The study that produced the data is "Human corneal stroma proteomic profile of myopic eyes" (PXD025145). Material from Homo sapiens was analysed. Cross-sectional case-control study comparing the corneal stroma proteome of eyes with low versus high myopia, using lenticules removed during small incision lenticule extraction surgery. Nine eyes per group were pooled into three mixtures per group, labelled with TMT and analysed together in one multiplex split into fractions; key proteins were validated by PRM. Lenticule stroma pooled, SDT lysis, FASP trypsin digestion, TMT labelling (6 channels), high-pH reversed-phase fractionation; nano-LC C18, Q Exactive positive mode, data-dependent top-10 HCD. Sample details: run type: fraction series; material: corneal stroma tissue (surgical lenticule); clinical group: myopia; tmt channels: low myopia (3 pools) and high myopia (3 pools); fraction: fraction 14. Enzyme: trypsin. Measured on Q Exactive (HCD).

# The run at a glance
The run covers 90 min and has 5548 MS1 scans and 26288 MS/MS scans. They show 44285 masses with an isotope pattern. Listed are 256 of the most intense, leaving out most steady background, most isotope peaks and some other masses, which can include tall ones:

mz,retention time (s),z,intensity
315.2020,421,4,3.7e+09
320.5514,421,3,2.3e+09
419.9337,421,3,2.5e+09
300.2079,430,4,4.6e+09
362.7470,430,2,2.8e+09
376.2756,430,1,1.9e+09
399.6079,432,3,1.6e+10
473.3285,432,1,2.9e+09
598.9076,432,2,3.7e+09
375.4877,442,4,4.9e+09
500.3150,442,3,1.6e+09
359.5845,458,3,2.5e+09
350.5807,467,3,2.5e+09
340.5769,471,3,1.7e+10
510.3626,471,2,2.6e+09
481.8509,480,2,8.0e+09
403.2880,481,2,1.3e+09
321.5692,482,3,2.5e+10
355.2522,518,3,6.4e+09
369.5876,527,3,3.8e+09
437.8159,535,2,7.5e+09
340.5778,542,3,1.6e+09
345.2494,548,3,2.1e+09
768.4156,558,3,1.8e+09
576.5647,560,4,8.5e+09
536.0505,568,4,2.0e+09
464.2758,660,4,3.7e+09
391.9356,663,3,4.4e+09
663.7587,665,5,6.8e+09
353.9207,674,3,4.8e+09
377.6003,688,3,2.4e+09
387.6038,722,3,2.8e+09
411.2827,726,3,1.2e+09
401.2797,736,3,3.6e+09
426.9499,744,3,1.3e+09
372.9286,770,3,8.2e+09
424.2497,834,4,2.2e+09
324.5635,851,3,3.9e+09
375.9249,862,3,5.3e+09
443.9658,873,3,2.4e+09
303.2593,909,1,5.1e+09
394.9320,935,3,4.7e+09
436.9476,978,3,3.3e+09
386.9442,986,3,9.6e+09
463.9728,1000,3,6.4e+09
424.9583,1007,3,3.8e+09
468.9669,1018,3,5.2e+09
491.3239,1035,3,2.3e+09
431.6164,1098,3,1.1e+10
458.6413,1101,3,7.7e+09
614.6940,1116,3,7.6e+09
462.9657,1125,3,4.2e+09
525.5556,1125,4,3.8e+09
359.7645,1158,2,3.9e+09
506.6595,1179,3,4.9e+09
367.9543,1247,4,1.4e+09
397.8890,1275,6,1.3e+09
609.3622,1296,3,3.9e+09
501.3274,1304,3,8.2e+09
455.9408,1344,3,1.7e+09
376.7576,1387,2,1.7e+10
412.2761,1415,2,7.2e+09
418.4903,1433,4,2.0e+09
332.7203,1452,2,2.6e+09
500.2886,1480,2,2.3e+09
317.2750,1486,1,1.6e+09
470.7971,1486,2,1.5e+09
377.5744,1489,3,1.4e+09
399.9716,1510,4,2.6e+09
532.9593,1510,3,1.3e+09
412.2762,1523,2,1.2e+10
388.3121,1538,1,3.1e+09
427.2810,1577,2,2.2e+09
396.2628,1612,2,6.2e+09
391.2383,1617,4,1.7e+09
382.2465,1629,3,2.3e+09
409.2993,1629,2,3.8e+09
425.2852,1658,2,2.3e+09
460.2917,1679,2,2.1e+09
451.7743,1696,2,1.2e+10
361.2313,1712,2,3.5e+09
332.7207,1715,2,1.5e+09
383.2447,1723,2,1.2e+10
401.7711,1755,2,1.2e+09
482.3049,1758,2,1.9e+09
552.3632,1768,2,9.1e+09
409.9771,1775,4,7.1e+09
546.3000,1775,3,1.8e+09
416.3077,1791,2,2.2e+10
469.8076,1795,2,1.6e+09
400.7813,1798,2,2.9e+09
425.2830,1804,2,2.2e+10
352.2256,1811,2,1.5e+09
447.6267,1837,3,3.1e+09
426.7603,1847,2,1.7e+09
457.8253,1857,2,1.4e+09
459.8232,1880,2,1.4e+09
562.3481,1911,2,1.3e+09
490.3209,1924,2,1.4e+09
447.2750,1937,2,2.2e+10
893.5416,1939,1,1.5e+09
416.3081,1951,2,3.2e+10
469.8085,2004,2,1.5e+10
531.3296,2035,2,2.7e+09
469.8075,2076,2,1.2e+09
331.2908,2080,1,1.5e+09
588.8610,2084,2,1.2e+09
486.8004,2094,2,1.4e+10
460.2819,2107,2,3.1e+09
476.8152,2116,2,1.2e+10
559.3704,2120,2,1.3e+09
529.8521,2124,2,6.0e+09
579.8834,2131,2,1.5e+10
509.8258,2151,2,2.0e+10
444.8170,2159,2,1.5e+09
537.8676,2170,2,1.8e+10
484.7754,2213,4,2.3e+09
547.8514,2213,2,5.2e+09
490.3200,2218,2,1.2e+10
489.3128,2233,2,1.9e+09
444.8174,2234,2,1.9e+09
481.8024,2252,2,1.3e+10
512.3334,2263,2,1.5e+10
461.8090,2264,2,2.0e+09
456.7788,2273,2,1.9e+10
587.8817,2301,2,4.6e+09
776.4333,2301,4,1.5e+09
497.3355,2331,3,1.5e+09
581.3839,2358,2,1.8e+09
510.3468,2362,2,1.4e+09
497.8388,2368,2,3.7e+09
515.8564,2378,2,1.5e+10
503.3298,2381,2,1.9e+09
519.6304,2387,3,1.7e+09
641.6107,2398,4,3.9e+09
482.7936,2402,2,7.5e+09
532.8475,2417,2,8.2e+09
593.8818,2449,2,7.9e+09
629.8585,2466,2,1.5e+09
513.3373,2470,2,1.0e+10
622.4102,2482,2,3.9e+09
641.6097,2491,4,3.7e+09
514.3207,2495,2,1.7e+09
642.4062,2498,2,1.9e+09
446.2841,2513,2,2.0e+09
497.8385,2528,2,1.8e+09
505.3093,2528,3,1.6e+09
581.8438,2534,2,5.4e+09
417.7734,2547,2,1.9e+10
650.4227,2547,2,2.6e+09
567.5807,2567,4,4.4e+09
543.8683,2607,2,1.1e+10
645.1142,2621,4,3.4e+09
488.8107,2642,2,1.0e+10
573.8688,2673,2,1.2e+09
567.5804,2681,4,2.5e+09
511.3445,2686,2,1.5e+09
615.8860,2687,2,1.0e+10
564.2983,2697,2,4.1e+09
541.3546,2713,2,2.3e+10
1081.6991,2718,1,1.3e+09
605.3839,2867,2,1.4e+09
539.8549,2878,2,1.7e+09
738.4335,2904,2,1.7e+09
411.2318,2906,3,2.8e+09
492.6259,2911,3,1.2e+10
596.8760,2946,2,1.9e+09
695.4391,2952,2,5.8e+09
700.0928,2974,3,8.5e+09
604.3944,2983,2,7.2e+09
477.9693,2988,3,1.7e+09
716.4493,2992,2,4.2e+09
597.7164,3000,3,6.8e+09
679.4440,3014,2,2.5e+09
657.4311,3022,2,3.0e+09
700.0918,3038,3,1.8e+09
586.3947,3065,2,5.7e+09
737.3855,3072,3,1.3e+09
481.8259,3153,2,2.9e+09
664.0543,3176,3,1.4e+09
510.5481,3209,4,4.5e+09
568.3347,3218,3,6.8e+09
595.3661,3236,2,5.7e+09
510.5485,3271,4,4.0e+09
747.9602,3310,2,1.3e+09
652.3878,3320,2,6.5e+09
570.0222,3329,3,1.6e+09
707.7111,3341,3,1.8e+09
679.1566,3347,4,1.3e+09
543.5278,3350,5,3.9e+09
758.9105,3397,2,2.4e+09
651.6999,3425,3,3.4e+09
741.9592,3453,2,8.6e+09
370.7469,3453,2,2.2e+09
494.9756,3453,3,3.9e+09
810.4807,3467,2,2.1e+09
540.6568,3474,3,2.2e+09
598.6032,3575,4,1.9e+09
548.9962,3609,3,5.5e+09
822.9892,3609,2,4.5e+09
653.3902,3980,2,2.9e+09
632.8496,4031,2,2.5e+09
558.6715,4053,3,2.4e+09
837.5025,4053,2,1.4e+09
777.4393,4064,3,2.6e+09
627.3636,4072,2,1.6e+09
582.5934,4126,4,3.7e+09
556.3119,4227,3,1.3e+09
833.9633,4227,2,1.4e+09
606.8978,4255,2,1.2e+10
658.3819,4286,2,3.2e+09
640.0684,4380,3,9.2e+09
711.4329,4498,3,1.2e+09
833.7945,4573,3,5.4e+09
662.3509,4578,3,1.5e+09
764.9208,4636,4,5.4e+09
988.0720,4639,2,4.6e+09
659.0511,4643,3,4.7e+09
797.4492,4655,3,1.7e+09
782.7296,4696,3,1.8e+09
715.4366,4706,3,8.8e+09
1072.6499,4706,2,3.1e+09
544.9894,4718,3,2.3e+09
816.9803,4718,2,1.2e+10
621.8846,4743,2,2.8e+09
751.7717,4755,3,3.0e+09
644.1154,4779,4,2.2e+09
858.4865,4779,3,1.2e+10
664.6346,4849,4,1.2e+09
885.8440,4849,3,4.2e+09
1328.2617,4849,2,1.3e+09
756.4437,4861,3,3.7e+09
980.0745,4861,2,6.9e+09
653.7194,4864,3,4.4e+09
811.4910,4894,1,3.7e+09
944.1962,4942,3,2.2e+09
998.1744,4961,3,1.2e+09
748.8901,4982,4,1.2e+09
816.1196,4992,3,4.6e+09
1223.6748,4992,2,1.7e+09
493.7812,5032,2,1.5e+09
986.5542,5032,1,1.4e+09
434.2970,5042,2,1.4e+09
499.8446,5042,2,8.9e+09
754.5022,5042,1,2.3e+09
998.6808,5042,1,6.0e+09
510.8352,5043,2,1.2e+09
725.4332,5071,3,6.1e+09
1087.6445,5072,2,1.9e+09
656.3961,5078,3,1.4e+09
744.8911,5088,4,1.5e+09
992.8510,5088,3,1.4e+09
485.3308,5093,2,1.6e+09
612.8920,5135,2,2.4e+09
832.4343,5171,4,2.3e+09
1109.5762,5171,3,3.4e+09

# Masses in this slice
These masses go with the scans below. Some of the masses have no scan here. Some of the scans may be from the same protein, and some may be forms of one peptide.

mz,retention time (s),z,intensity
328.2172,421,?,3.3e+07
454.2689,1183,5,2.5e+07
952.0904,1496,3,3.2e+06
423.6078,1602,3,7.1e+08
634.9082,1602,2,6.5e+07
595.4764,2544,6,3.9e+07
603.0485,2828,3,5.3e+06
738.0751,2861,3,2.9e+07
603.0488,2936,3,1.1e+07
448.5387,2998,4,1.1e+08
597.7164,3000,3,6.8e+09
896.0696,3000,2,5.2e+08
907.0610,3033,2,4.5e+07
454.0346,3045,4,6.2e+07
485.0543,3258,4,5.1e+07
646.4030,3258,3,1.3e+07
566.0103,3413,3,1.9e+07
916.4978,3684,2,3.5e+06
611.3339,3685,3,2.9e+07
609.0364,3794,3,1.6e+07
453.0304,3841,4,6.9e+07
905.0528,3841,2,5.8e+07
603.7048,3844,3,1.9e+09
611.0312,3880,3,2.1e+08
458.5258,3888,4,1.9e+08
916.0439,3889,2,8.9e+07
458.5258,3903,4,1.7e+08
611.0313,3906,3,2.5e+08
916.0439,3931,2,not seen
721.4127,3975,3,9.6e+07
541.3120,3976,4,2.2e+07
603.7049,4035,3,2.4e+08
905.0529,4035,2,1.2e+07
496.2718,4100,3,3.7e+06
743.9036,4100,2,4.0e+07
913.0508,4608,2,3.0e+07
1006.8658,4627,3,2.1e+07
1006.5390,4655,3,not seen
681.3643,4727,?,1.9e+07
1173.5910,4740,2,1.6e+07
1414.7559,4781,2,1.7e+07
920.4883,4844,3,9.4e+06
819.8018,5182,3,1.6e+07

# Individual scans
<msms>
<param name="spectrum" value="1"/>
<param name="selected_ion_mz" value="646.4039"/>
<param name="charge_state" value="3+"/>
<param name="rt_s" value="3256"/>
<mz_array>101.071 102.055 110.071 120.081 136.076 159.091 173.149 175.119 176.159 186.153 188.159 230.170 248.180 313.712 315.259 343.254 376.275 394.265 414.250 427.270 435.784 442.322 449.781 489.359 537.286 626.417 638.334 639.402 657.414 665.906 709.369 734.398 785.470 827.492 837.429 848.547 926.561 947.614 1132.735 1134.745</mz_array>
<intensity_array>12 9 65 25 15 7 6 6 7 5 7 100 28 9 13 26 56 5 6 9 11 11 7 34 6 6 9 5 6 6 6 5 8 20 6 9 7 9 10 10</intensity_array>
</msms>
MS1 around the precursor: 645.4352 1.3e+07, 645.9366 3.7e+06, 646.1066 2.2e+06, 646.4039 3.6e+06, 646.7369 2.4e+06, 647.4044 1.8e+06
Interpretation: K(+229.16)GLEQLLVGGSHLK(+229.16), 70%; or (+229.16)-KGLEQLLVGGSHLK(+229.16), 25%
Protein: Collagen alpha-1(VI) chain (COL6A1, P12109)
Ion assignments (best match): {"230.170": "intact tag", "110.071": "imm. H", "376.275": "y1", "489.359": "y2", "827.492": "y6", "101.071": "imm. Q", "313.712": "y3 2+", "102.055": "imm. E", "785.470": "b5", "926.561": "y7", "449.781": "b6 2+", "414.250": "y6 2+", "626.417": "y3", "657.414": "b4", "639.402": "b4-H2O"}

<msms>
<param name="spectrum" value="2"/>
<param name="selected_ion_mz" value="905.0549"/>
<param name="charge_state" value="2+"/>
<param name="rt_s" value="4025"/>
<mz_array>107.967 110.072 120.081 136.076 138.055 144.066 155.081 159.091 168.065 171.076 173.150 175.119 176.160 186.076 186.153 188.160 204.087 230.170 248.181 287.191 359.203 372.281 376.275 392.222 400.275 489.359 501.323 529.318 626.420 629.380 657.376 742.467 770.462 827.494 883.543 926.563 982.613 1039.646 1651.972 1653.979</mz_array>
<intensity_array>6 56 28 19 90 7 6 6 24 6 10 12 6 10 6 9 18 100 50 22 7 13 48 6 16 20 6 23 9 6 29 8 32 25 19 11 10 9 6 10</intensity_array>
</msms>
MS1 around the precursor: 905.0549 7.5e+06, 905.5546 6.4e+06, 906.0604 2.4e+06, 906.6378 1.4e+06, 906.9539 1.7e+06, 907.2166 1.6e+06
Interpretation: (+229.16)-GLEQLLVGGSHLK(+229.16), 99%
Protein: Collagen alpha-1(VI) chain (COL6A1, P12109)
Ion assignments: {"230.170": "intact tag", "110.072": "imm. H", "376.275": "y1", "770.462": "b5", "657.376": "b4", "827.494": "y6", "529.318": "b3", "287.191": "b1", "489.359": "y2", "883.543": "b6", "400.275": "b2", "372.281": "a2", "926.563": "y7", "982.613": "b7", "626.420": "y3", "742.467": "a5", "501.323": "a3", "629.380": "a4"}

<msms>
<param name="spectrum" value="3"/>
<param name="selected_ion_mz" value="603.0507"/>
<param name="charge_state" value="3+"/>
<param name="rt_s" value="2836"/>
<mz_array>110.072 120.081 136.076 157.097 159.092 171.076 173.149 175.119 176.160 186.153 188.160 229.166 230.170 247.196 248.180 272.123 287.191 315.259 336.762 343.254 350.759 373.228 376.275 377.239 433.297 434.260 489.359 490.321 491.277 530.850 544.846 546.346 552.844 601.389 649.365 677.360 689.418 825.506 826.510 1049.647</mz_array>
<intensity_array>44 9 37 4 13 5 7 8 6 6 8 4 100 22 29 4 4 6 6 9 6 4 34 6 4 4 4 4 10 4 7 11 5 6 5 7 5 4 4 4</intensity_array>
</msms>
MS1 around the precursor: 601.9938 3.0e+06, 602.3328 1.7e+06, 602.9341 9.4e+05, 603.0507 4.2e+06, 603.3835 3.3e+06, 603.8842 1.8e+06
Interpretation: unidentified

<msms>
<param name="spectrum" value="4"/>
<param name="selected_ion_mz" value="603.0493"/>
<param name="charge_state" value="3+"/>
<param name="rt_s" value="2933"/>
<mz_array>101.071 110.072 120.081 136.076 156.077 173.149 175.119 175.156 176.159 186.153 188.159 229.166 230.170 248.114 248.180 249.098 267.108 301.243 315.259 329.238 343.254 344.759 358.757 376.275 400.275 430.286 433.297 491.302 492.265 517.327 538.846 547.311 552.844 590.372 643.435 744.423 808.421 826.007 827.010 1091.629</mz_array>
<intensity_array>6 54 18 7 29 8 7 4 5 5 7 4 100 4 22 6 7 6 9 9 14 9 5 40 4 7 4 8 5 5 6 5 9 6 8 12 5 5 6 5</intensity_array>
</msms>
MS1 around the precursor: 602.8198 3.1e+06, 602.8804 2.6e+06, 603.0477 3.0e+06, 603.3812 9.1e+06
Interpretation: (+229.16)-LK(+229.16)P(+15.99)YGALVDK(+229.16), 70%; or anything else, 30%
Protein: Collagen alpha-1(VI) chain (COL6A1, P12109), if the peptide is right
Ion assignments: {"230.170": "intact tag", "376.275": "y1", "343.254": "b1", "552.844": "b6 2+", "315.259": "a1", "491.302": "y2", "136.076": "imm. Y", "590.372": "y3", "517.327": "b5 2+"}

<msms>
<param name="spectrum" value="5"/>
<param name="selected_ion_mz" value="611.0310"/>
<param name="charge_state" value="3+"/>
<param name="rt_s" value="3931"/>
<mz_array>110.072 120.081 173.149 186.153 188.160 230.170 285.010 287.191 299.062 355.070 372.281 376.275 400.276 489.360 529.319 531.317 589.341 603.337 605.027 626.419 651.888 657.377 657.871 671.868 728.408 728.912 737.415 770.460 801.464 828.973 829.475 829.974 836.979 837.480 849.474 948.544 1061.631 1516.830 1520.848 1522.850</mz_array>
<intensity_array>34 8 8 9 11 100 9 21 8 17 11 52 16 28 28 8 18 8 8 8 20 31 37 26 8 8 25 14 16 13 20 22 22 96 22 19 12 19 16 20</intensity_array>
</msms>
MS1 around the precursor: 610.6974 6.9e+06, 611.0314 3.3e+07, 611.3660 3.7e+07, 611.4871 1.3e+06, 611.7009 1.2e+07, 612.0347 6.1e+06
Interpretation: no reliable match

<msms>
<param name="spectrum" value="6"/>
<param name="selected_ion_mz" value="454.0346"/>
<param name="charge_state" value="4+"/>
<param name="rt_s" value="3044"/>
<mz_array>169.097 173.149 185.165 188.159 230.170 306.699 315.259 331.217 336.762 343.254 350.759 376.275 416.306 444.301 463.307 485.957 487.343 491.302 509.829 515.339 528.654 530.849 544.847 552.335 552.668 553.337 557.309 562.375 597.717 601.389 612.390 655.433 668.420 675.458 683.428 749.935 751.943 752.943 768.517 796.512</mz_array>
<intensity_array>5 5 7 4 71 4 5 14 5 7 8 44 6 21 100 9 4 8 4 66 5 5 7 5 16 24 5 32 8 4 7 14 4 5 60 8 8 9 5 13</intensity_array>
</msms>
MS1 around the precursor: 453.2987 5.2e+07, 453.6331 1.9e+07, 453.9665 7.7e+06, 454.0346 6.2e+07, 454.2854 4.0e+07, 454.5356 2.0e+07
Interpretation: (+229.16)-LK(+229.16)PYGALVDK(+229.16) + a sodium ion in place of a proton (+21.982 Da) (site open), 40%; or anything else, 60%
Protein: Collagen alpha-1(VI) chain (COL6A1, P12109), if the peptide is right
Ion assignments: {"230.170": "intact tag", "376.275": "y1", "350.759": "b2 2+", "343.254": "b1", "544.847": "b6 2+", "315.259": "a1", "557.309": "y8 2+", "601.389": "b7 2+"}

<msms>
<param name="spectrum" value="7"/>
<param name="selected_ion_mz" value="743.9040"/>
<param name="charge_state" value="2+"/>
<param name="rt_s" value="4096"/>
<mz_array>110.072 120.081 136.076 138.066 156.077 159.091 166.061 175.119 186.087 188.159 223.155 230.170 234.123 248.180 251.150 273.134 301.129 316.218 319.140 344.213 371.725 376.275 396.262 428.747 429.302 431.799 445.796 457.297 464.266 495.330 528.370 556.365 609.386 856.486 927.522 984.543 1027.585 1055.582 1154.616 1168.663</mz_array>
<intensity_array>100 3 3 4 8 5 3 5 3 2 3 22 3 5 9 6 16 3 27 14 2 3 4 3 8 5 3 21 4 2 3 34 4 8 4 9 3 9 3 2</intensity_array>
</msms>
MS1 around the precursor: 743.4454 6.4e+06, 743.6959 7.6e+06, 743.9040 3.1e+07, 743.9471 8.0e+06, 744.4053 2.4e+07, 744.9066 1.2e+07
Interpretation: (+229.16)-NLVWNAGALHY, 99%
Protein: Collagen alpha-1(VI) chain (COL6A1, P12109)
Ion assignments: {"110.072": "imm. H", "556.365": "b3", "319.140": "y2", "230.170": "intact tag", "457.297": "b2", "301.129": "y2-H2O", "344.213": "b1", "1055.582": "b8", "984.543": "b7", "251.150": "LH internal", "856.486": "b5", "429.302": "a2", "159.091": "imm. W", "927.522": "b6", "223.155": "LH-CO internal", "528.370": "a3", "1027.585": "a8", "136.076": "imm. Y", "186.087": "NA internal", "316.218": "a1", "1168.663": "b9"}

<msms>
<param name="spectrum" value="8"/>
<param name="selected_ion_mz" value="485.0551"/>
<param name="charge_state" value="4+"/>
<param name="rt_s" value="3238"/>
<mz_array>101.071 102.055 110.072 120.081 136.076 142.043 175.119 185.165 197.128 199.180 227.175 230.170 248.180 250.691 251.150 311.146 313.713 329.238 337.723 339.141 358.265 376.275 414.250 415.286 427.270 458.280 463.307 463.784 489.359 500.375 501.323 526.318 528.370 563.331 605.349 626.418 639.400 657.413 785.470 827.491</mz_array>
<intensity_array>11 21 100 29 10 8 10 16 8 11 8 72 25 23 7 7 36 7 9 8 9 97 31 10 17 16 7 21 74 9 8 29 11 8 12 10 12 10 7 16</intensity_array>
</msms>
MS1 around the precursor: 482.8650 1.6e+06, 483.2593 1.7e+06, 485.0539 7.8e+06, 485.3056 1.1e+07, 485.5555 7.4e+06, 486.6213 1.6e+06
Against scan 2, this peptide measures about 128.10 Da heavier. Shared peaks include that scan's y1, y2, y3 and y6. Moved by the same mass: that scan's b1 to 415.286 (b2 here), b2 to 528.370 (b3 here), b3 to 657.413 (b4 here), b4 to 785.470 (b5 here).
Interpretation: K(+229.16)GLEQLLVGGSHLK(+229.16), 55%; or (+229.16)-KGLEQLLVGGSHLK(+229.16), 40%
Protein: Collagen alpha-1(VI) chain (COL6A1, P12109)
Ion assignments (best match): {"110.072": "imm. H", "376.275": "y1", "489.359": "y2", "230.170": "intact tag", "313.713": "y3 2+", "414.250": "y6 2+", "463.784": "y7 2+", "102.055": "imm. E", "827.491": "y6", "639.400": "b4-H2O", "528.370": "b3", "199.180": "LL-CO internal", "101.071": "imm. Q", "657.413": "b4", "415.286": "b2", "626.418": "y3", "358.265": "y1-H2O", "500.375": "a3", "339.141": "GGSH internal", "227.175": "LL internal", "251.150": "HL internal", "785.470": "b5"}

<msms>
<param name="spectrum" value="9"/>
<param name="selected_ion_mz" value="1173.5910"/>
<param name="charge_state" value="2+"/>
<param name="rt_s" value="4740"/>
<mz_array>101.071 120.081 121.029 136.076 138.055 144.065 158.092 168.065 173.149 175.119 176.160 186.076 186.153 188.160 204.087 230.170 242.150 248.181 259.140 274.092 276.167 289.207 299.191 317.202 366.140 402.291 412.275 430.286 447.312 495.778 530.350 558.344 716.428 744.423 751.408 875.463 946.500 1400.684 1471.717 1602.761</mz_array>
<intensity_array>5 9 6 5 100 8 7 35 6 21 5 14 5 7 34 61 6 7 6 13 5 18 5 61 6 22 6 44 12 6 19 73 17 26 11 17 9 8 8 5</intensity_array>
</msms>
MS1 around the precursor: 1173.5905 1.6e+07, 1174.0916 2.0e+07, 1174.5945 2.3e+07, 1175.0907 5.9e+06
Interpretation: (+229.16)-SLQWMAGGTFTGEALQYTR, 99%
Protein: Collagen alpha-1(VI) chain (COL6A1, P12109)
Ion assignments: {"558.344": "b3", "230.170": "intact tag", "317.202": "b1", "430.286": "b2", "744.423": "b4", "402.291": "a2", "175.119": "y1", "530.350": "a3", "289.207": "a1", "716.428": "a4", "875.463": "b5", "751.408": "y6", "120.081": "imm. F", "946.500": "b6", "1471.717": "y14", "1400.684": "y13", "158.092": "y1-NH3", "412.275": "b2-H2O", "259.140": "y2-NH3", "242.150": "LQ internal", "1602.761": "y15", "136.076": "imm. Y", "276.167": "y2", "101.071": "imm. Q"}

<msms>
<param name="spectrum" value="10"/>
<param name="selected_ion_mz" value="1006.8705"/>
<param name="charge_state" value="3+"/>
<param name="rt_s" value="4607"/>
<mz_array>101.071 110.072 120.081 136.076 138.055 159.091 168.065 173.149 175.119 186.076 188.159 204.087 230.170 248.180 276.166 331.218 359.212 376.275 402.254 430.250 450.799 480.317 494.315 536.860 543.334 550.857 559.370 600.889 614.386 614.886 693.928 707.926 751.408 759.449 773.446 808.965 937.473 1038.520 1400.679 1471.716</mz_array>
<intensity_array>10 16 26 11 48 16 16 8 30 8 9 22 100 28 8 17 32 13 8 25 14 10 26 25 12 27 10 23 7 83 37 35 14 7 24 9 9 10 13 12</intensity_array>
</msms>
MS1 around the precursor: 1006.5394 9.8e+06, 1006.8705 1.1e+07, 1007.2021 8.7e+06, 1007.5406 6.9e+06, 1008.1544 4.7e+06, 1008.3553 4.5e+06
Interpretation: (+229.16)-EAIK(+229.16)SLQWMAGGTFTGEALQYTR as its M+2 isotope, 99%
Protein: Collagen alpha-1(VI) chain (COL6A1, P12109)
Ion assignments: {"230.170": "intact tag", "614.886": "b7 2+", "707.926": "b8 2+", "359.212": "b1", "175.119": "y1", "550.857": "b6 2+", "494.315": "b5 2+", "120.081": "imm. F", "430.250": "b2", "773.446": "b9 2+", "331.218": "a1", "159.091": "imm. W", "751.408": "y6", "450.799": "b4 2+", "1400.679": "y13", "1471.716": "y14", "543.334": "b3", "136.076": "imm. Y", "1038.520": "y9", "101.071": "imm. Q", "808.965": "b10 2+", "937.473": "y8", "402.254": "a2", "276.166": "y2"}

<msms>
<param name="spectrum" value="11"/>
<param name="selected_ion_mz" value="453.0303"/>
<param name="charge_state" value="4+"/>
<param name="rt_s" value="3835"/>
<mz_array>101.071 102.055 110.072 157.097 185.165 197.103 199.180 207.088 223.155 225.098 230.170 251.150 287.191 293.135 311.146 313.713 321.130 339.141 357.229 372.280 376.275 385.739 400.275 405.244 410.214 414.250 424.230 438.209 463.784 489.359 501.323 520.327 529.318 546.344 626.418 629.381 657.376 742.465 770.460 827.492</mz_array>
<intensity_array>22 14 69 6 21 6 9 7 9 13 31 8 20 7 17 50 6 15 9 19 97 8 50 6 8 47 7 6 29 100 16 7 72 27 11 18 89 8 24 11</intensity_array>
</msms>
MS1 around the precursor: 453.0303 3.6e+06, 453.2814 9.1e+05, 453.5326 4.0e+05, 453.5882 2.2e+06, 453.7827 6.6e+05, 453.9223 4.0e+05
The same neutral mass as scan 2, at another charge, but 3 min earlier. The peaks in common include that scan's b2, b3, b4, b5, y1, y2, y3 and y6.
Interpretation: (+229.16)-GLEQLLVGGSHLK(+229.16), 99%
Protein: Collagen alpha-1(VI) chain (COL6A1, P12109)
Ion assignments: {"489.359": "y2", "376.275": "y1", "657.376": "b4", "529.318": "b3", "110.072": "imm. H", "313.713": "y3 2+", "400.275": "b2", "414.250": "y6 2+", "230.170": "intact tag", "463.784": "y7 2+", "770.460": "b5", "101.071": "imm. Q", "287.191": "b1", "372.280": "a2", "629.381": "a4", "501.323": "a3", "339.141": "GGSH internal", "102.055": "imm. E", "225.098": "SH internal", "827.492": "y6", "626.418": "y3", "223.155": "HL-CO internal", "357.229": "y4 2+", "251.150": "HL internal", "385.739": "y5 2+", "742.465": "a5", "520.327": "y8 2+", "207.088": "SH-H2O internal", "405.244": "y6-H2O 2+", "157.097": "VG internal", "197.103": "SH-CO internal"}

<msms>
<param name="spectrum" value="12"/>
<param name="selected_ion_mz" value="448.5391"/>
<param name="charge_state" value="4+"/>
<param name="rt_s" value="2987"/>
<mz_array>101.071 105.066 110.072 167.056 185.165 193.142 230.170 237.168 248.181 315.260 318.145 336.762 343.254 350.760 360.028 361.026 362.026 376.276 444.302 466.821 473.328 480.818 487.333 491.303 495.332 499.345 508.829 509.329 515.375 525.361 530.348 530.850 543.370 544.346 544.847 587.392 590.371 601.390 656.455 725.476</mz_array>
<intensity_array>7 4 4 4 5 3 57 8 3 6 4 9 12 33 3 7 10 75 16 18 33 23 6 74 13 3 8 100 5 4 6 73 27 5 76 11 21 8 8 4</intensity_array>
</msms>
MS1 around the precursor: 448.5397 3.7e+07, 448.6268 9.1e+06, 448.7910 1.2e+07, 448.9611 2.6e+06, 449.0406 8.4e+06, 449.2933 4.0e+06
Interpretation: (+229.16)-LK(+229.16)PYGALVDK(+229.16), 99%
Protein: Collagen alpha-1(VI) chain (COL6A1, P12109)
Ion assignments: {"509.329": "b5 2+", "544.847": "b6 2+", "376.276": "y1", "491.303": "y2", "230.170": "intact tag", "350.760": "b2 2+", "480.818": "b4 2+", "590.371": "y3", "343.254": "b1", "601.390": "b7 2+", "315.260": "a1", "318.145": "PYG internal"}

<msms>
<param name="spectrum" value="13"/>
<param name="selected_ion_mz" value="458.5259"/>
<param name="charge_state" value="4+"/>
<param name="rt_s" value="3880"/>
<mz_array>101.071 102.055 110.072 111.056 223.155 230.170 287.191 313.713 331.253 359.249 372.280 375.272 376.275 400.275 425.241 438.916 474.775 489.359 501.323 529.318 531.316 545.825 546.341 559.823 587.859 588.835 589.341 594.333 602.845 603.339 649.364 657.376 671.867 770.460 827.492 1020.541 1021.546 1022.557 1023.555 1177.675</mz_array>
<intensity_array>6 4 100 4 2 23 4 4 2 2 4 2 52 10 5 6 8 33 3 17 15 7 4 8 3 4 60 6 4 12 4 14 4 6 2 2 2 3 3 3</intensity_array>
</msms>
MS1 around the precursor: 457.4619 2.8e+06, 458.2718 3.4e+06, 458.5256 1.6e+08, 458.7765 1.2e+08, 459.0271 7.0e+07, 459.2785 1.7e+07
Interpretation: unknown

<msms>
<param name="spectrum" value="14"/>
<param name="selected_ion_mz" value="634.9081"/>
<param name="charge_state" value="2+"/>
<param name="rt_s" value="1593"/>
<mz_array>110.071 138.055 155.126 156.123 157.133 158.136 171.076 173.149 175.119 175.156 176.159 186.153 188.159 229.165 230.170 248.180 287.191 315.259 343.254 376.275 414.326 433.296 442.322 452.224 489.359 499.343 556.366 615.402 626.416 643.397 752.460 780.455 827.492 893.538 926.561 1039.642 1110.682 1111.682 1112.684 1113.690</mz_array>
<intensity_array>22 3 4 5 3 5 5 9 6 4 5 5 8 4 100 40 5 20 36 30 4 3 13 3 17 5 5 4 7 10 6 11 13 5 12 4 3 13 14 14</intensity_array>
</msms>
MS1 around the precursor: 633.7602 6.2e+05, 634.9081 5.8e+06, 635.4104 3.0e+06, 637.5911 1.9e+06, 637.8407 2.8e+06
Relative to scan 11, the neutral mass is about 540.29 Da lighter. Shared peaks include that scan's y1, y2, y3 and y6.
Interpretation: (+229.16)-LVGGSHLK(+229.16), 99%
Protein: Collagen alpha-1(VI) chain (COL6A1, P12109)
Ion assignments: {"230.170": "intact tag", "343.254": "b1", "376.275": "y1", "110.071": "imm. H", "315.259": "a1", "489.359": "y2", "827.492": "y6", "442.322": "b2", "926.561": "y7", "780.455": "b6", "643.397": "b5", "626.416": "y3", "752.460": "y5-H2O", "893.538": "b7", "556.366": "b4", "499.343": "b3", "414.326": "a2", "615.402": "a5"}

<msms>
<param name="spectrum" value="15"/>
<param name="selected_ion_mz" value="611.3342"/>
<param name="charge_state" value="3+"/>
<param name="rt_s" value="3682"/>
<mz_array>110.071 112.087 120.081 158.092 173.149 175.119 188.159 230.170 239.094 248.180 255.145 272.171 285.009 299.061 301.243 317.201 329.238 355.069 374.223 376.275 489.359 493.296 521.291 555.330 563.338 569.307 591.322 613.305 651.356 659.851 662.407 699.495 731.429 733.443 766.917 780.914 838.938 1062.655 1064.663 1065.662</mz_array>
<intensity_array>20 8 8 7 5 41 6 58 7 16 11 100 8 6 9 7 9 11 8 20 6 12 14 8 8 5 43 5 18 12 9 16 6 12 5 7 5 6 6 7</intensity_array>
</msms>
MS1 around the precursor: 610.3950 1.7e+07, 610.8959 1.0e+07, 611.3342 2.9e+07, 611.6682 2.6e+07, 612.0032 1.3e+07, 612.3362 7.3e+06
Interpretation: (+229.16)-VFSVAITPDHLEPR plus a sodium ion in place of a proton (+21.982 Da), site not determined, 90%
Protein: Collagen alpha-1(VI) chain (COL6A1, P12109)
Ion assignments: {"272.171": "y2", "230.170": "intact tag", "175.119": "y1", "110.071": "imm. H", "651.356": "y5", "733.443": "b5", "659.851": "b10 2+", "255.145": "y2-NH3", "329.238": "b1", "301.243": "a1", "662.407": "b4", "120.081": "imm. F", "563.338": "b3", "112.087": "imm. R-NH3", "158.092": "y1-NH3", "780.914": "b12 2+"}

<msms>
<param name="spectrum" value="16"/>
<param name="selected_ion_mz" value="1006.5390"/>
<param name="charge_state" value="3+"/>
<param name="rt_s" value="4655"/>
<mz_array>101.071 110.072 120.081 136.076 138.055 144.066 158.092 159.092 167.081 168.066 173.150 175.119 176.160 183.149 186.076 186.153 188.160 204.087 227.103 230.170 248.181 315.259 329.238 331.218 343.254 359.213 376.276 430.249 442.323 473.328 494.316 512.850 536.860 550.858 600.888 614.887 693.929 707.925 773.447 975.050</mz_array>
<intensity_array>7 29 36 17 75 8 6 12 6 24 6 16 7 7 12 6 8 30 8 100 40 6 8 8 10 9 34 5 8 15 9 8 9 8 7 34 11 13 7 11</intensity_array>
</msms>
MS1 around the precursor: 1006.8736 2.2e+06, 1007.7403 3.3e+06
Interpretation: (+229.16)-EAIK(+229.16)SLQWMAGGTFTGEALQYTR as its M+1 isotope, 90%
Protein: Collagen alpha-1(VI) chain (COL6A1, P12109)
Ion assignments: {"230.170": "intact tag", "120.081": "imm. F", "614.887": "b7 2+", "136.076": "imm. Y", "175.119": "y1", "707.925": "b8 2+", "159.092": "imm. W", "494.316": "b5 2+", "359.213": "b1", "550.858": "b6 2+", "331.218": "a1", "773.447": "b9 2+", "101.071": "imm. Q", "158.092": "y1-NH3", "430.249": "b2"}

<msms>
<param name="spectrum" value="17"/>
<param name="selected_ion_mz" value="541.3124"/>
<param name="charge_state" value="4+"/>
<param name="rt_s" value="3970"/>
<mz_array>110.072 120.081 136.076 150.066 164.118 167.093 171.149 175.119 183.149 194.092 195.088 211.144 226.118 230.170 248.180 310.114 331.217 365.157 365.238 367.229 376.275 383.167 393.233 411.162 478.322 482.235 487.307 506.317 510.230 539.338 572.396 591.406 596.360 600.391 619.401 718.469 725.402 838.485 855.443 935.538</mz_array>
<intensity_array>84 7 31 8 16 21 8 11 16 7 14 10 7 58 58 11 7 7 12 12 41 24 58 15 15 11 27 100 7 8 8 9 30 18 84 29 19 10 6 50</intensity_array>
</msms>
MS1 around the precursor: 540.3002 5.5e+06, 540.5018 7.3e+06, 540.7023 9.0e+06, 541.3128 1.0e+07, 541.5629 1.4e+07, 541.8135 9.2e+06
Interpretation: (+229.16)-YLIVVTDGHPLEGYK(+229.16), 99%
Protein: Collagen alpha-1(VI) chain (COL6A1, P12109)
Ion assignments: {"506.317": "b2", "110.072": "imm. H", "619.401": "b3", "393.233": "b1", "230.170": "intact tag", "935.538": "y6", "376.275": "y1", "136.076": "imm. Y", "596.360": "y3", "718.469": "b4", "167.093": "GH-CO internal", "725.402": "y4", "183.149": "PL-CO internal", "411.162": "TDGH internal", "478.322": "a2", "195.088": "GH internal", "365.238": "a1", "310.114": "DGH internal", "838.485": "y5", "211.144": "PL internal", "591.406": "a3", "539.338": "y2"}

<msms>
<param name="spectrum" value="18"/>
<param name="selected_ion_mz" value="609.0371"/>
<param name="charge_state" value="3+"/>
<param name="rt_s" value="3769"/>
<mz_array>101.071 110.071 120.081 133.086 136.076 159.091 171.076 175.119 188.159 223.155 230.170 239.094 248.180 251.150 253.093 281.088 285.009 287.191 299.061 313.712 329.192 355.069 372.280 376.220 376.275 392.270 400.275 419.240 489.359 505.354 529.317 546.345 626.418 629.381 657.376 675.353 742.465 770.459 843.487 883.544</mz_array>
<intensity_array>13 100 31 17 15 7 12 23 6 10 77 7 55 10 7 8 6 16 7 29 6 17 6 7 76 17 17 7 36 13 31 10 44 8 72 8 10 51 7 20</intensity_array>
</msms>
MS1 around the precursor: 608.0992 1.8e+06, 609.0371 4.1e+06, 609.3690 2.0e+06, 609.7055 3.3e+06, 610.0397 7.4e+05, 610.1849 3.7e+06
Interpretation: none found

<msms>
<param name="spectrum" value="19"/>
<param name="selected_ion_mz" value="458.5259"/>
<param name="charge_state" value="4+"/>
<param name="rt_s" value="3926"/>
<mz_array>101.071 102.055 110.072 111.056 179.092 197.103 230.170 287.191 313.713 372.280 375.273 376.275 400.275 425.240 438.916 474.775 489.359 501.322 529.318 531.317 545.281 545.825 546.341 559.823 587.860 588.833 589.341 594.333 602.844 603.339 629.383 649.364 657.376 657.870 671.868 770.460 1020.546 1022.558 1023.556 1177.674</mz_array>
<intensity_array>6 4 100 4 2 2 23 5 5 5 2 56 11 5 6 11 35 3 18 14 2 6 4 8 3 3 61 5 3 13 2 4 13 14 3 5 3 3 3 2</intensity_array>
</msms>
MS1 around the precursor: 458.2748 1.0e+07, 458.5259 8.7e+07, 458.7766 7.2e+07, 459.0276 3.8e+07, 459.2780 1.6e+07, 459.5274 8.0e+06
Interpretation: no reliable match

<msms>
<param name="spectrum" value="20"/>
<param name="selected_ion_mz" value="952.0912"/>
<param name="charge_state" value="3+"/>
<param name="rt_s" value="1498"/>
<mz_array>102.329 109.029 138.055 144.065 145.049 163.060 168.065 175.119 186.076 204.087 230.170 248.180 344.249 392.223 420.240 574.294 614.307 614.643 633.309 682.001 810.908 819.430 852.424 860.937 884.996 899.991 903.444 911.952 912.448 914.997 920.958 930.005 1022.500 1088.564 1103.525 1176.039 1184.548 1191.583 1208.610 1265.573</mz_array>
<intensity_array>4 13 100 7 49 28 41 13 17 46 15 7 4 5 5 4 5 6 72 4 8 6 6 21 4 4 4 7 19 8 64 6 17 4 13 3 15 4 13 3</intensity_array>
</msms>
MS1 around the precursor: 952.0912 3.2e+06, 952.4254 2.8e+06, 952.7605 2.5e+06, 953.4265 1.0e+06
Interpretation: not identified

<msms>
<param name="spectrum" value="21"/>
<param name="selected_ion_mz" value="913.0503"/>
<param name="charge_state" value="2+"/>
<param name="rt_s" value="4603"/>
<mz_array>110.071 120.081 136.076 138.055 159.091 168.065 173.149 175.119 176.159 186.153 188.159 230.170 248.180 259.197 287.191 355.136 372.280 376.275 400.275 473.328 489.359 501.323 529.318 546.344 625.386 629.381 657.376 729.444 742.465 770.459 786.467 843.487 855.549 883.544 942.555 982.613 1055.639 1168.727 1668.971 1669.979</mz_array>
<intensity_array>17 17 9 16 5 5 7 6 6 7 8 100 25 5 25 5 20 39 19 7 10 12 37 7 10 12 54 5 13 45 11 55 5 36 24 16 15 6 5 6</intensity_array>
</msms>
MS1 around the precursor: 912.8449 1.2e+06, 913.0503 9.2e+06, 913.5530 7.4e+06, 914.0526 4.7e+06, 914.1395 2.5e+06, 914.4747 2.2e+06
Against scan 2, the neutral mass is about 15.99 Da heavier. Shared peaks include that scan's b2, b3, b4, b5, b6, b7, y1 and y2. Shifted by that mass: that scan's y6 to 843.487, y7 to 942.555.
Interpretation: (+229.16)-GLEQLLVGGSH(+15.99)LK(+229.16), 75%; or anything else, 25%
Protein: Collagen alpha-1(VI) chain (COL6A1, P12109), if the peptide is right
Ion assignments: {"230.170": "intact tag", "843.487": "y6", "657.376": "b4", "770.459": "b5", "376.275": "y1", "529.318": "b3", "883.544": "b6", "287.191": "b1", "942.555": "y7", "372.280": "a2", "400.275": "b2", "110.071": "imm. H", "982.613": "b7", "1055.639": "y8", "742.465": "a5", "629.381": "a4", "501.323": "a3", "786.467": "y5", "489.359": "y2", "625.386": "y3-NH3", "1168.727": "y9", "855.549": "a6", "729.444": "y4", "259.197": "a1", "355.136": "GGSH(+15.99) internal"}

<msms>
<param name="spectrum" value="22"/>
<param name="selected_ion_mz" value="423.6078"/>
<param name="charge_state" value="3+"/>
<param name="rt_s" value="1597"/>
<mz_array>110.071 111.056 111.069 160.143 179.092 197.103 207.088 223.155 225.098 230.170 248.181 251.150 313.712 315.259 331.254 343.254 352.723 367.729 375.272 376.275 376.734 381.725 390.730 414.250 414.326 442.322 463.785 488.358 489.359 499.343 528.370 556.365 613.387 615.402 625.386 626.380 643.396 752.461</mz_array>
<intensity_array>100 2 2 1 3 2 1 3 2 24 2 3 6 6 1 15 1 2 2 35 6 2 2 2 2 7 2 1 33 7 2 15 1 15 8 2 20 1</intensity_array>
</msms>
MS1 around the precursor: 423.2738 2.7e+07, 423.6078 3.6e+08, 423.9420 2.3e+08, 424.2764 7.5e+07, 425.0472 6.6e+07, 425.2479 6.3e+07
The same neutral mass as scan 14, at another charge and at about the same time. Shared peaks include that scan's b1, b2, b3, b4, b5, y1 and y2.
Interpretation: (+229.16)-LVGGSHLK(+229.16), 99%
Protein: Collagen alpha-1(VI) chain (COL6A1, P12109)
Ion assignments: {"110.071": "imm. H", "376.275": "y1", "489.359": "y2", "230.170": "intact tag", "643.396": "b5", "556.365": "b4", "615.402": "a5", "343.254": "b1", "625.386": "b5-H2O", "442.322": "b2", "499.343": "b3", "313.712": "y3 2+", "315.259": "a1", "376.734": "y5-H2O 2+", "223.155": "HL-CO internal", "251.150": "HL internal", "528.370": "a4", "197.103": "SH-CO internal", "225.098": "SH internal", "381.725": "b6-H2O 2+", "414.326": "a2", "390.730": "b6 2+", "414.250": "y6 2+", "463.785": "y7 2+", "752.461": "y5-H2O", "207.088": "SH-H2O internal"}

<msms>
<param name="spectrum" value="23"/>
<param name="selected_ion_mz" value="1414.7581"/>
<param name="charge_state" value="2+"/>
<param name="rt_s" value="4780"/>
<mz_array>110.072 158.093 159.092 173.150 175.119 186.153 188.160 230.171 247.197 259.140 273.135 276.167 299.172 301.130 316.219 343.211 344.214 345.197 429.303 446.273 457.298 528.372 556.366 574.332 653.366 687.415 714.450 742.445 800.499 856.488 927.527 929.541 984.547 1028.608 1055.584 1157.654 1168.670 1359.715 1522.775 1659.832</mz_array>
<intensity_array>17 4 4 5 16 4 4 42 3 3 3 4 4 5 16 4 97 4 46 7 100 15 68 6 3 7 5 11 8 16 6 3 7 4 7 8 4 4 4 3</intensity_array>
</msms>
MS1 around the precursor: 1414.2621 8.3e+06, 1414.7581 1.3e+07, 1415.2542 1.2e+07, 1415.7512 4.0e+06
Interpretation: (+229.16)-NLVWNAGALHYSDEVEIIQGLTR as its M+1 isotope, 99%
Protein: Collagen alpha-1(VI) chain (COL6A1, P12109)
Ion assignments: {"457.298": "b2", "344.214": "b1", "556.366": "b3", "429.303": "a2", "230.171": "intact tag", "110.072": "imm. H", "316.219": "a1", "175.119": "y1", "856.488": "b5", "528.372": "a3", "742.445": "b4", "1157.654": "y10", "800.499": "y7", "1055.584": "b8", "446.273": "y4", "984.547": "b7", "687.415": "y6", "927.527": "b6", "574.332": "y5", "301.130": "WN internal", "714.450": "a4", "1168.670": "b9", "159.092": "imm. W", "1028.608": "y9", "1359.715": "y12", "299.172": "IQG internal", "276.167": "y2", "158.093": "y1-NH3", "1522.775": "y13", "1659.832": "y14", "259.140": "y2-NH3", "929.541": "y8", "273.135": "WN-CO internal"}

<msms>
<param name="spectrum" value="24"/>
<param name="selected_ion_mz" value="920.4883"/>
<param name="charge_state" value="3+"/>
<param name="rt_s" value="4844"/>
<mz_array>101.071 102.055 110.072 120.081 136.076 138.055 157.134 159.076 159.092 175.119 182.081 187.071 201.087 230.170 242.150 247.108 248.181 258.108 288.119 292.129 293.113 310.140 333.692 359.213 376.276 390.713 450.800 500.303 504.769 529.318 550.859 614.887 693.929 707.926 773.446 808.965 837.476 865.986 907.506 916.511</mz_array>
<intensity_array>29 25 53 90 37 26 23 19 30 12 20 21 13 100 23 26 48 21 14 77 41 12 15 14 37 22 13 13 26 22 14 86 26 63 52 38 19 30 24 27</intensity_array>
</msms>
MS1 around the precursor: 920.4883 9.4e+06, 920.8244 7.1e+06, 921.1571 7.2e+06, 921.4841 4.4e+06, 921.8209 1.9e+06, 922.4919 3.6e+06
Interpretation: (+229.16)-EAIK(+229.16)SLQWMAGGTFTGEALQY, 99%
Protein: Collagen alpha-1(VI) chain (COL6A1, P12109)
Ion assignments: {"230.170": "intact tag", "120.081": "imm. F", "614.887": "b7 2+", "292.129": "y2-H2O", "707.926": "b8 2+", "773.446": "b9 2+", "293.113": "y2-NH3", "808.965": "b10 2+", "136.076": "imm. Y", "865.986": "b12 2+", "159.092": "imm. W", "101.071": "imm. Q", "916.511": "b13 2+", "102.055": "imm. E", "907.506": "b13-H2O 2+", "242.150": "LQ internal", "187.071": "GE internal", "258.108": "GEA internal", "182.081": "y1", "837.476": "b11 2+", "159.076": "GT internal", "288.119": "TGE internal", "550.859": "b6 2+", "359.213": "b1", "201.087": "EA internal", "450.800": "b4 2+", "310.140": "y2"}

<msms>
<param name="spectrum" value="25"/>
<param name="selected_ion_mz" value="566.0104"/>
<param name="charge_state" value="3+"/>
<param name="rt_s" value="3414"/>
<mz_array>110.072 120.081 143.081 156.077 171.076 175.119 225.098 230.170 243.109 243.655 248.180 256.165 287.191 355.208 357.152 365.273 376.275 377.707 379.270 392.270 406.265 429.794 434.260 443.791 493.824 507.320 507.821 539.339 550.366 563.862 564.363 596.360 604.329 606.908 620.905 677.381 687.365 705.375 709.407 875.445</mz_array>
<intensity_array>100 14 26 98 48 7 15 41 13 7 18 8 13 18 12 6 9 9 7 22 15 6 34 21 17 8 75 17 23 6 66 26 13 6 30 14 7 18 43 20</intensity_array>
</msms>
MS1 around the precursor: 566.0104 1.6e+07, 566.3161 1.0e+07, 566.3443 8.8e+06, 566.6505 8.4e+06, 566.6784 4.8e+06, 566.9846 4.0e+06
Interpretation: (+229.16)-K(+229.16)GLEQLLVGGSH, 99%
Protein: Collagen alpha-1(VI) chain (COL6A1, P12109)
Ion assignments: {"110.072": "imm. H", "156.077": "y1", "507.821": "b5 2+", "564.363": "b6 2+", "230.170": "intact tag", "620.905": "b7 2+", "443.791": "b4 2+", "225.098": "y2-H2O", "243.109": "y2", "357.152": "y4", "379.270": "b3 2+"}

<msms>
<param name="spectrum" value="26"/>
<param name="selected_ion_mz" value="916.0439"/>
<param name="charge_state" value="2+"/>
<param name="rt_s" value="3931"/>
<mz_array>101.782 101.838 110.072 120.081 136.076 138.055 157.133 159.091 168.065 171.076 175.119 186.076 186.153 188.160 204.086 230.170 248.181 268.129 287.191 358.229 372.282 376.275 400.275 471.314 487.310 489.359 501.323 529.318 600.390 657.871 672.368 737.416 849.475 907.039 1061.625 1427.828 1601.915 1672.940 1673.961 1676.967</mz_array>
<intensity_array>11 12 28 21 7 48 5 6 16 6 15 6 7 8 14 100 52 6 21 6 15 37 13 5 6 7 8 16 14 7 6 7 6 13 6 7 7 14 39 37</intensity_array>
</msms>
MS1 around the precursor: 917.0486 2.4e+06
Interpretation: unassigned

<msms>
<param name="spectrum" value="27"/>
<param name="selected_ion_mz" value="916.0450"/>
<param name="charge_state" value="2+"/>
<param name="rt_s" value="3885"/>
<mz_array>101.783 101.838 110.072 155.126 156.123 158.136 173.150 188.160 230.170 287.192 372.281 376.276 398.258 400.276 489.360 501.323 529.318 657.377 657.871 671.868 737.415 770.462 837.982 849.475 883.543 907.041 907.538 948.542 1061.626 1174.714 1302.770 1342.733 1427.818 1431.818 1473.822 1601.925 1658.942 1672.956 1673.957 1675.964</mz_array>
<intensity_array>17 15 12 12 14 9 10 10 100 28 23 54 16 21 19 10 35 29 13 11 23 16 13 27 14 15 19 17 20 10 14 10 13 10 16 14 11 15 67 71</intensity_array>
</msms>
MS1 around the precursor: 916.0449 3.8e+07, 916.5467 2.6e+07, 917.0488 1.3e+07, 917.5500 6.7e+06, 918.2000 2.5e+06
Interpretation: no confident match

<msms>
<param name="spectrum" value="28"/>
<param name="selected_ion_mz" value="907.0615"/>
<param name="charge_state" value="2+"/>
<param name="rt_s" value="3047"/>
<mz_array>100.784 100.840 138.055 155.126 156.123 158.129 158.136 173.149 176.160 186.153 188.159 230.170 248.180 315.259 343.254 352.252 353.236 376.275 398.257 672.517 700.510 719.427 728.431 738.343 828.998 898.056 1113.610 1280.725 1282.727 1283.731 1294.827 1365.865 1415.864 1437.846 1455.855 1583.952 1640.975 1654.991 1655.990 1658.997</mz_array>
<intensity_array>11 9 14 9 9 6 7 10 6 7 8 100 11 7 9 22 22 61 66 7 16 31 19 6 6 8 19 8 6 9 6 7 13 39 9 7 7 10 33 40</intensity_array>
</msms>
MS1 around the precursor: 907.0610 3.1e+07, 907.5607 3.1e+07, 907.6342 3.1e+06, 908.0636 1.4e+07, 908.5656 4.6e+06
Interpretation: (+229.16)-LK(+229.16)PYGALVDK(+229.16) + a sodium ion in place of a proton (+21.982 Da) (site open), 35%; or anything else, 65%
Protein: Collagen alpha-1(VI) chain (COL6A1, P12109), if the peptide is right
Ion assignments: {"230.170": "intact tag", "376.275": "y1", "1437.846": "b9", "719.427": "b9 2+", "1113.610": "y8", "700.510": "b2", "343.254": "b1", "898.056": "p-H2O 2+", "315.259": "a1", "672.517": "a2"}

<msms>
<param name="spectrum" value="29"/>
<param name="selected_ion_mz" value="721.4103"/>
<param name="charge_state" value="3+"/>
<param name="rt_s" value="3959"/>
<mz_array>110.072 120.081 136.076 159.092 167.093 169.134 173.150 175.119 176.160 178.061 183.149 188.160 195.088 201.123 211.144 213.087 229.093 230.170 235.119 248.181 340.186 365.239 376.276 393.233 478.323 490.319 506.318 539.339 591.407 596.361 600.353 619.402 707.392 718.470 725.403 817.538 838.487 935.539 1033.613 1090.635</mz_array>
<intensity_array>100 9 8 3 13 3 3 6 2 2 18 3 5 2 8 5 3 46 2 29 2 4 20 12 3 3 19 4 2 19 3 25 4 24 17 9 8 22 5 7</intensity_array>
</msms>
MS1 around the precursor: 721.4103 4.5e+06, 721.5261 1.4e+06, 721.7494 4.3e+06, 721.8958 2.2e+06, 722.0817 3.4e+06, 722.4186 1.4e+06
The same neutral mass as scan 17, at another charge and at about the same time. The peaks in common include scan 17's b3, b4, y1, y2, y3, y4, y5 and y6.
Interpretation: (+229.16)-YLIVVTDGHPLEGYK(+229.16), 99%
Protein: Collagen alpha-1(VI) chain (COL6A1, P12109)
Ion assignments: {"110.072": "imm. H", "230.170": "intact tag", "619.402": "b3", "718.470": "b4", "935.539": "y6", "376.276": "y1", "596.361": "y3", "506.318": "b2", "183.149": "PL-CO internal", "725.403": "y4", "167.093": "GH-CO internal", "393.233": "b1", "817.538": "b5", "136.076": "imm. Y", "211.144": "PL internal", "838.487": "y5", "1090.635": "b8", "1033.613": "b7", "195.088": "GH internal", "539.339": "y2", "707.392": "y4-H2O", "365.239": "a1", "478.323": "a2", "201.123": "VT internal", "340.186": "PLE internal", "591.407": "a3", "235.119": "HP internal"}

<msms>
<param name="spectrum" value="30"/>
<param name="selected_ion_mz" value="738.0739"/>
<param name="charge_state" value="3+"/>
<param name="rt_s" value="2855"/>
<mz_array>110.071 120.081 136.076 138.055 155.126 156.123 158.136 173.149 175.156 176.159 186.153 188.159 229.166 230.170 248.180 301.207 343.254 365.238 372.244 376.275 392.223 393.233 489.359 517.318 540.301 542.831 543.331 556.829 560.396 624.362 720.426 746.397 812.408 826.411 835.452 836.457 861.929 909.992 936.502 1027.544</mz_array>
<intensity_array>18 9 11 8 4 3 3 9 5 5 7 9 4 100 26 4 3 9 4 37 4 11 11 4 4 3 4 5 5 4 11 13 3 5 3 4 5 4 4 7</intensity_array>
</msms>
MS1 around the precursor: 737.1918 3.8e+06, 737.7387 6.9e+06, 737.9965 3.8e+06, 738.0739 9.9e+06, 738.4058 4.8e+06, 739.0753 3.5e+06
Interpretation: (+229.16)-YFGK(+229.16)GTYTDC(+57.02)AIK(+229.16) as its M+1 isotope, 99%
Protein: Collagen alpha-1(VI) chain (COL6A1, P12109)
Ion assignments: {"230.170": "intact tag", "376.275": "y1", "746.397": "b9 2+", "720.426": "y4", "393.233": "b1", "489.359": "y2", "136.076": "imm. Y", "120.081": "imm. F", "365.238": "a1", "560.396": "y3", "861.929": "b11 2+", "826.411": "b10 2+", "556.829": "b6 2+", "540.301": "b2", "909.992": "y12 2+", "836.457": "y11 2+", "936.502": "y6", "835.452": "y5"}

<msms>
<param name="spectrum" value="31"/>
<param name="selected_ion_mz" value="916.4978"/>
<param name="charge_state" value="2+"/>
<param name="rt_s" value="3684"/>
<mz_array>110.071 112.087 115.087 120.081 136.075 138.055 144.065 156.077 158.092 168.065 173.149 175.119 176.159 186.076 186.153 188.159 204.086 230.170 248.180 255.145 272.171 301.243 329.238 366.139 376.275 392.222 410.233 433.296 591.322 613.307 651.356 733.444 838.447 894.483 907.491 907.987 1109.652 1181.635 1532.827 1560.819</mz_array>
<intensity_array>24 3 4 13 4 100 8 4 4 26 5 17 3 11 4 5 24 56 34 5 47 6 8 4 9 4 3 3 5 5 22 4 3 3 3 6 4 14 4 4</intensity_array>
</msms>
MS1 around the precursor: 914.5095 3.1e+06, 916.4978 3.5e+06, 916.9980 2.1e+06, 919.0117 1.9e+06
Interpretation: (+229.16)-VFSVAITPDHLEPR and a sodium ion in place of a proton (+21.982 Da), position not fixed by the fragments, 40%; or anything else, 60%
Protein: Collagen alpha-1(VI) chain (COL6A1, P12109), if the peptide is right
Ion assignments: {"230.170": "intact tag", "272.171": "y2", "110.071": "imm. H", "651.356": "y5", "175.119": "y1", "1181.635": "b9", "120.081": "imm. F", "329.238": "b1", "301.243": "a1", "907.987": "p-NH3 2+", "255.145": "y2-NH3", "1560.819": "b12", "158.092": "y1-NH3", "1532.827": "a12", "733.444": "b5", "112.087": "imm. R-NH3", "907.491": "p-H2O 2+"}

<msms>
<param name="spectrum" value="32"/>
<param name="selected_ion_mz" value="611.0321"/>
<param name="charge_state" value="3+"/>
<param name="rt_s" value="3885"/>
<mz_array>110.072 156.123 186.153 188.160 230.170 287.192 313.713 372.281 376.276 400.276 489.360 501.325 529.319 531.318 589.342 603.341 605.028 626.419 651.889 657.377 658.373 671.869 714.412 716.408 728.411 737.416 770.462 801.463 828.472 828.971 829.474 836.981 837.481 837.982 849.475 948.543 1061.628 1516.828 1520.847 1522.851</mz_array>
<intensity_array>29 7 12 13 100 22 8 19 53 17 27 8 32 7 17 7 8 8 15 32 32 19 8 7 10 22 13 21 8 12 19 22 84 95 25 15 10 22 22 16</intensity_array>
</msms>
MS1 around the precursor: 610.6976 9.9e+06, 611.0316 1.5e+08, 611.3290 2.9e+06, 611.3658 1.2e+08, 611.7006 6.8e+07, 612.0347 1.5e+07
Interpretation: unidentified

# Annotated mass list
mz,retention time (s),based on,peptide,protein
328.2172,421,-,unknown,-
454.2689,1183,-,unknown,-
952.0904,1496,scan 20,unknown,-
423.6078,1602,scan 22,(+229.16)-LVGGSHLK(+229.16),COL6A1
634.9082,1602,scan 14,(+229.16)-LVGGSHLK(+229.16),COL6A1
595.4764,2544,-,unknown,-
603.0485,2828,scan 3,unknown,-
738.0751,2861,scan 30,(+229.16)-YFGK(+229.16)GTYTDC(+57.02)AIK(+229.16) as its M+1 isotope,COL6A1
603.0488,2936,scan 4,(+229.16)-LK(+229.16)P(+15.99)YGALVDK(+229.16) (uncertain),"COL6A1, if the peptide is right"
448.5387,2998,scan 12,(+229.16)-LK(+229.16)PYGALVDK(+229.16),COL6A1
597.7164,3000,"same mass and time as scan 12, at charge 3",(+229.16)-LK(+229.16)PYGALVDK(+229.16),COL6A1
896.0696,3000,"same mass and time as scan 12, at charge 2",(+229.16)-LK(+229.16)PYGALVDK(+229.16),COL6A1
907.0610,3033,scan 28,(+229.16)-LK(+229.16)PYGALVDK(+229.16) with a sodium ion in place of a proton (+21.982 Da) (unlocalised) (only a guess),"COL6A1, if the peptide is right"
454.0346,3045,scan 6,"(+229.16)-LK(+229.16)PYGALVDK(+229.16), carrying a sodium ion in place of a proton (+21.982 Da) at an undetermined site (only a guess)","COL6A1, if the peptide is right"
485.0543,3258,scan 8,K(+229.16)GLEQLLVGGSHLK(+229.16) (site uncertain),COL6A1
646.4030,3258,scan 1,K(+229.16)GLEQLLVGGSHLK(+229.16) (site uncertain),COL6A1
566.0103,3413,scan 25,(+229.16)-K(+229.16)GLEQLLVGGSH,COL6A1
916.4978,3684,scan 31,"(+229.16)-VFSVAITPDHLEPR and a sodium ion in place of a proton (+21.982 Da), position not fixed by the fragments (only a guess)","COL6A1, if the peptide is right"
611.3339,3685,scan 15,(+229.16)-VFSVAITPDHLEPR with a sodium ion in place of a proton (+21.982 Da); the site is not settled,COL6A1
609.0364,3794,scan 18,unknown,-
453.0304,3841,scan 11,(+229.16)-GLEQLLVGGSHLK(+229.16),COL6A1
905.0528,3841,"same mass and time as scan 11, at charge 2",(+229.16)-GLEQLLVGGSHLK(+229.16),COL6A1
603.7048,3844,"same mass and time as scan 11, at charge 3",(+229.16)-GLEQLLVGGSHLK(+229.16),COL6A1
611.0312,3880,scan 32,unknown,-
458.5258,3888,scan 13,unknown,-
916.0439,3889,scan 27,unknown,-
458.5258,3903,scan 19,unknown,-
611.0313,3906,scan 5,unknown,-
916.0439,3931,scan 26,unknown,-
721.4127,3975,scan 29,(+229.16)-YLIVVTDGHPLEGYK(+229.16),COL6A1
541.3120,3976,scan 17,(+229.16)-YLIVVTDGHPLEGYK(+229.16),COL6A1
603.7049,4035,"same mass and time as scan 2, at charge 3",(+229.16)-GLEQLLVGGSHLK(+229.16),COL6A1
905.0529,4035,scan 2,(+229.16)-GLEQLLVGGSHLK(+229.16),COL6A1
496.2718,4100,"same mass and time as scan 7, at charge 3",(+229.16)-NLVWNAGALHY,COL6A1
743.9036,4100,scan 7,(+229.16)-NLVWNAGALHY,COL6A1
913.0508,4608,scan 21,(+229.16)-GLEQLLVGGSH(+15.99)LK(+229.16) (uncertain),"COL6A1, if the peptide is right"
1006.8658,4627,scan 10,(+229.16)-EAIK(+229.16)SLQWMAGGTFTGEALQYTR as its M+2 isotope,COL6A1
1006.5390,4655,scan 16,(+229.16)-EAIK(+229.16)SLQWMAGGTFTGEALQYTR as its M+1 isotope,COL6A1
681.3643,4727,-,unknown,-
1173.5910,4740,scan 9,(+229.16)-SLQWMAGGTFTGEALQYTR,COL6A1
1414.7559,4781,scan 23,(+229.16)-NLVWNAGALHYSDEVEIIQGLTR as its M+1 isotope,COL6A1
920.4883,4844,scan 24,(+229.16)-EAIK(+229.16)SLQWMAGGTFTGEALQY,COL6A1
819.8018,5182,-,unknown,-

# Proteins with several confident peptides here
- Scans 1, 2, 7, 8, 9, 10, 11, 12, 14, 15, 16, 17, 22, 23, 24, 25, 29 and 30: 13 peptides of Collagen alpha-1(VI) chain (COL6A1, P12109). These scans cover residues 52-61, 83-105, 122-148, 152-166, 186-199 and 689-711 of its 1028 residues. Scans 4, 6, 21, 28 and 31 may belong here too.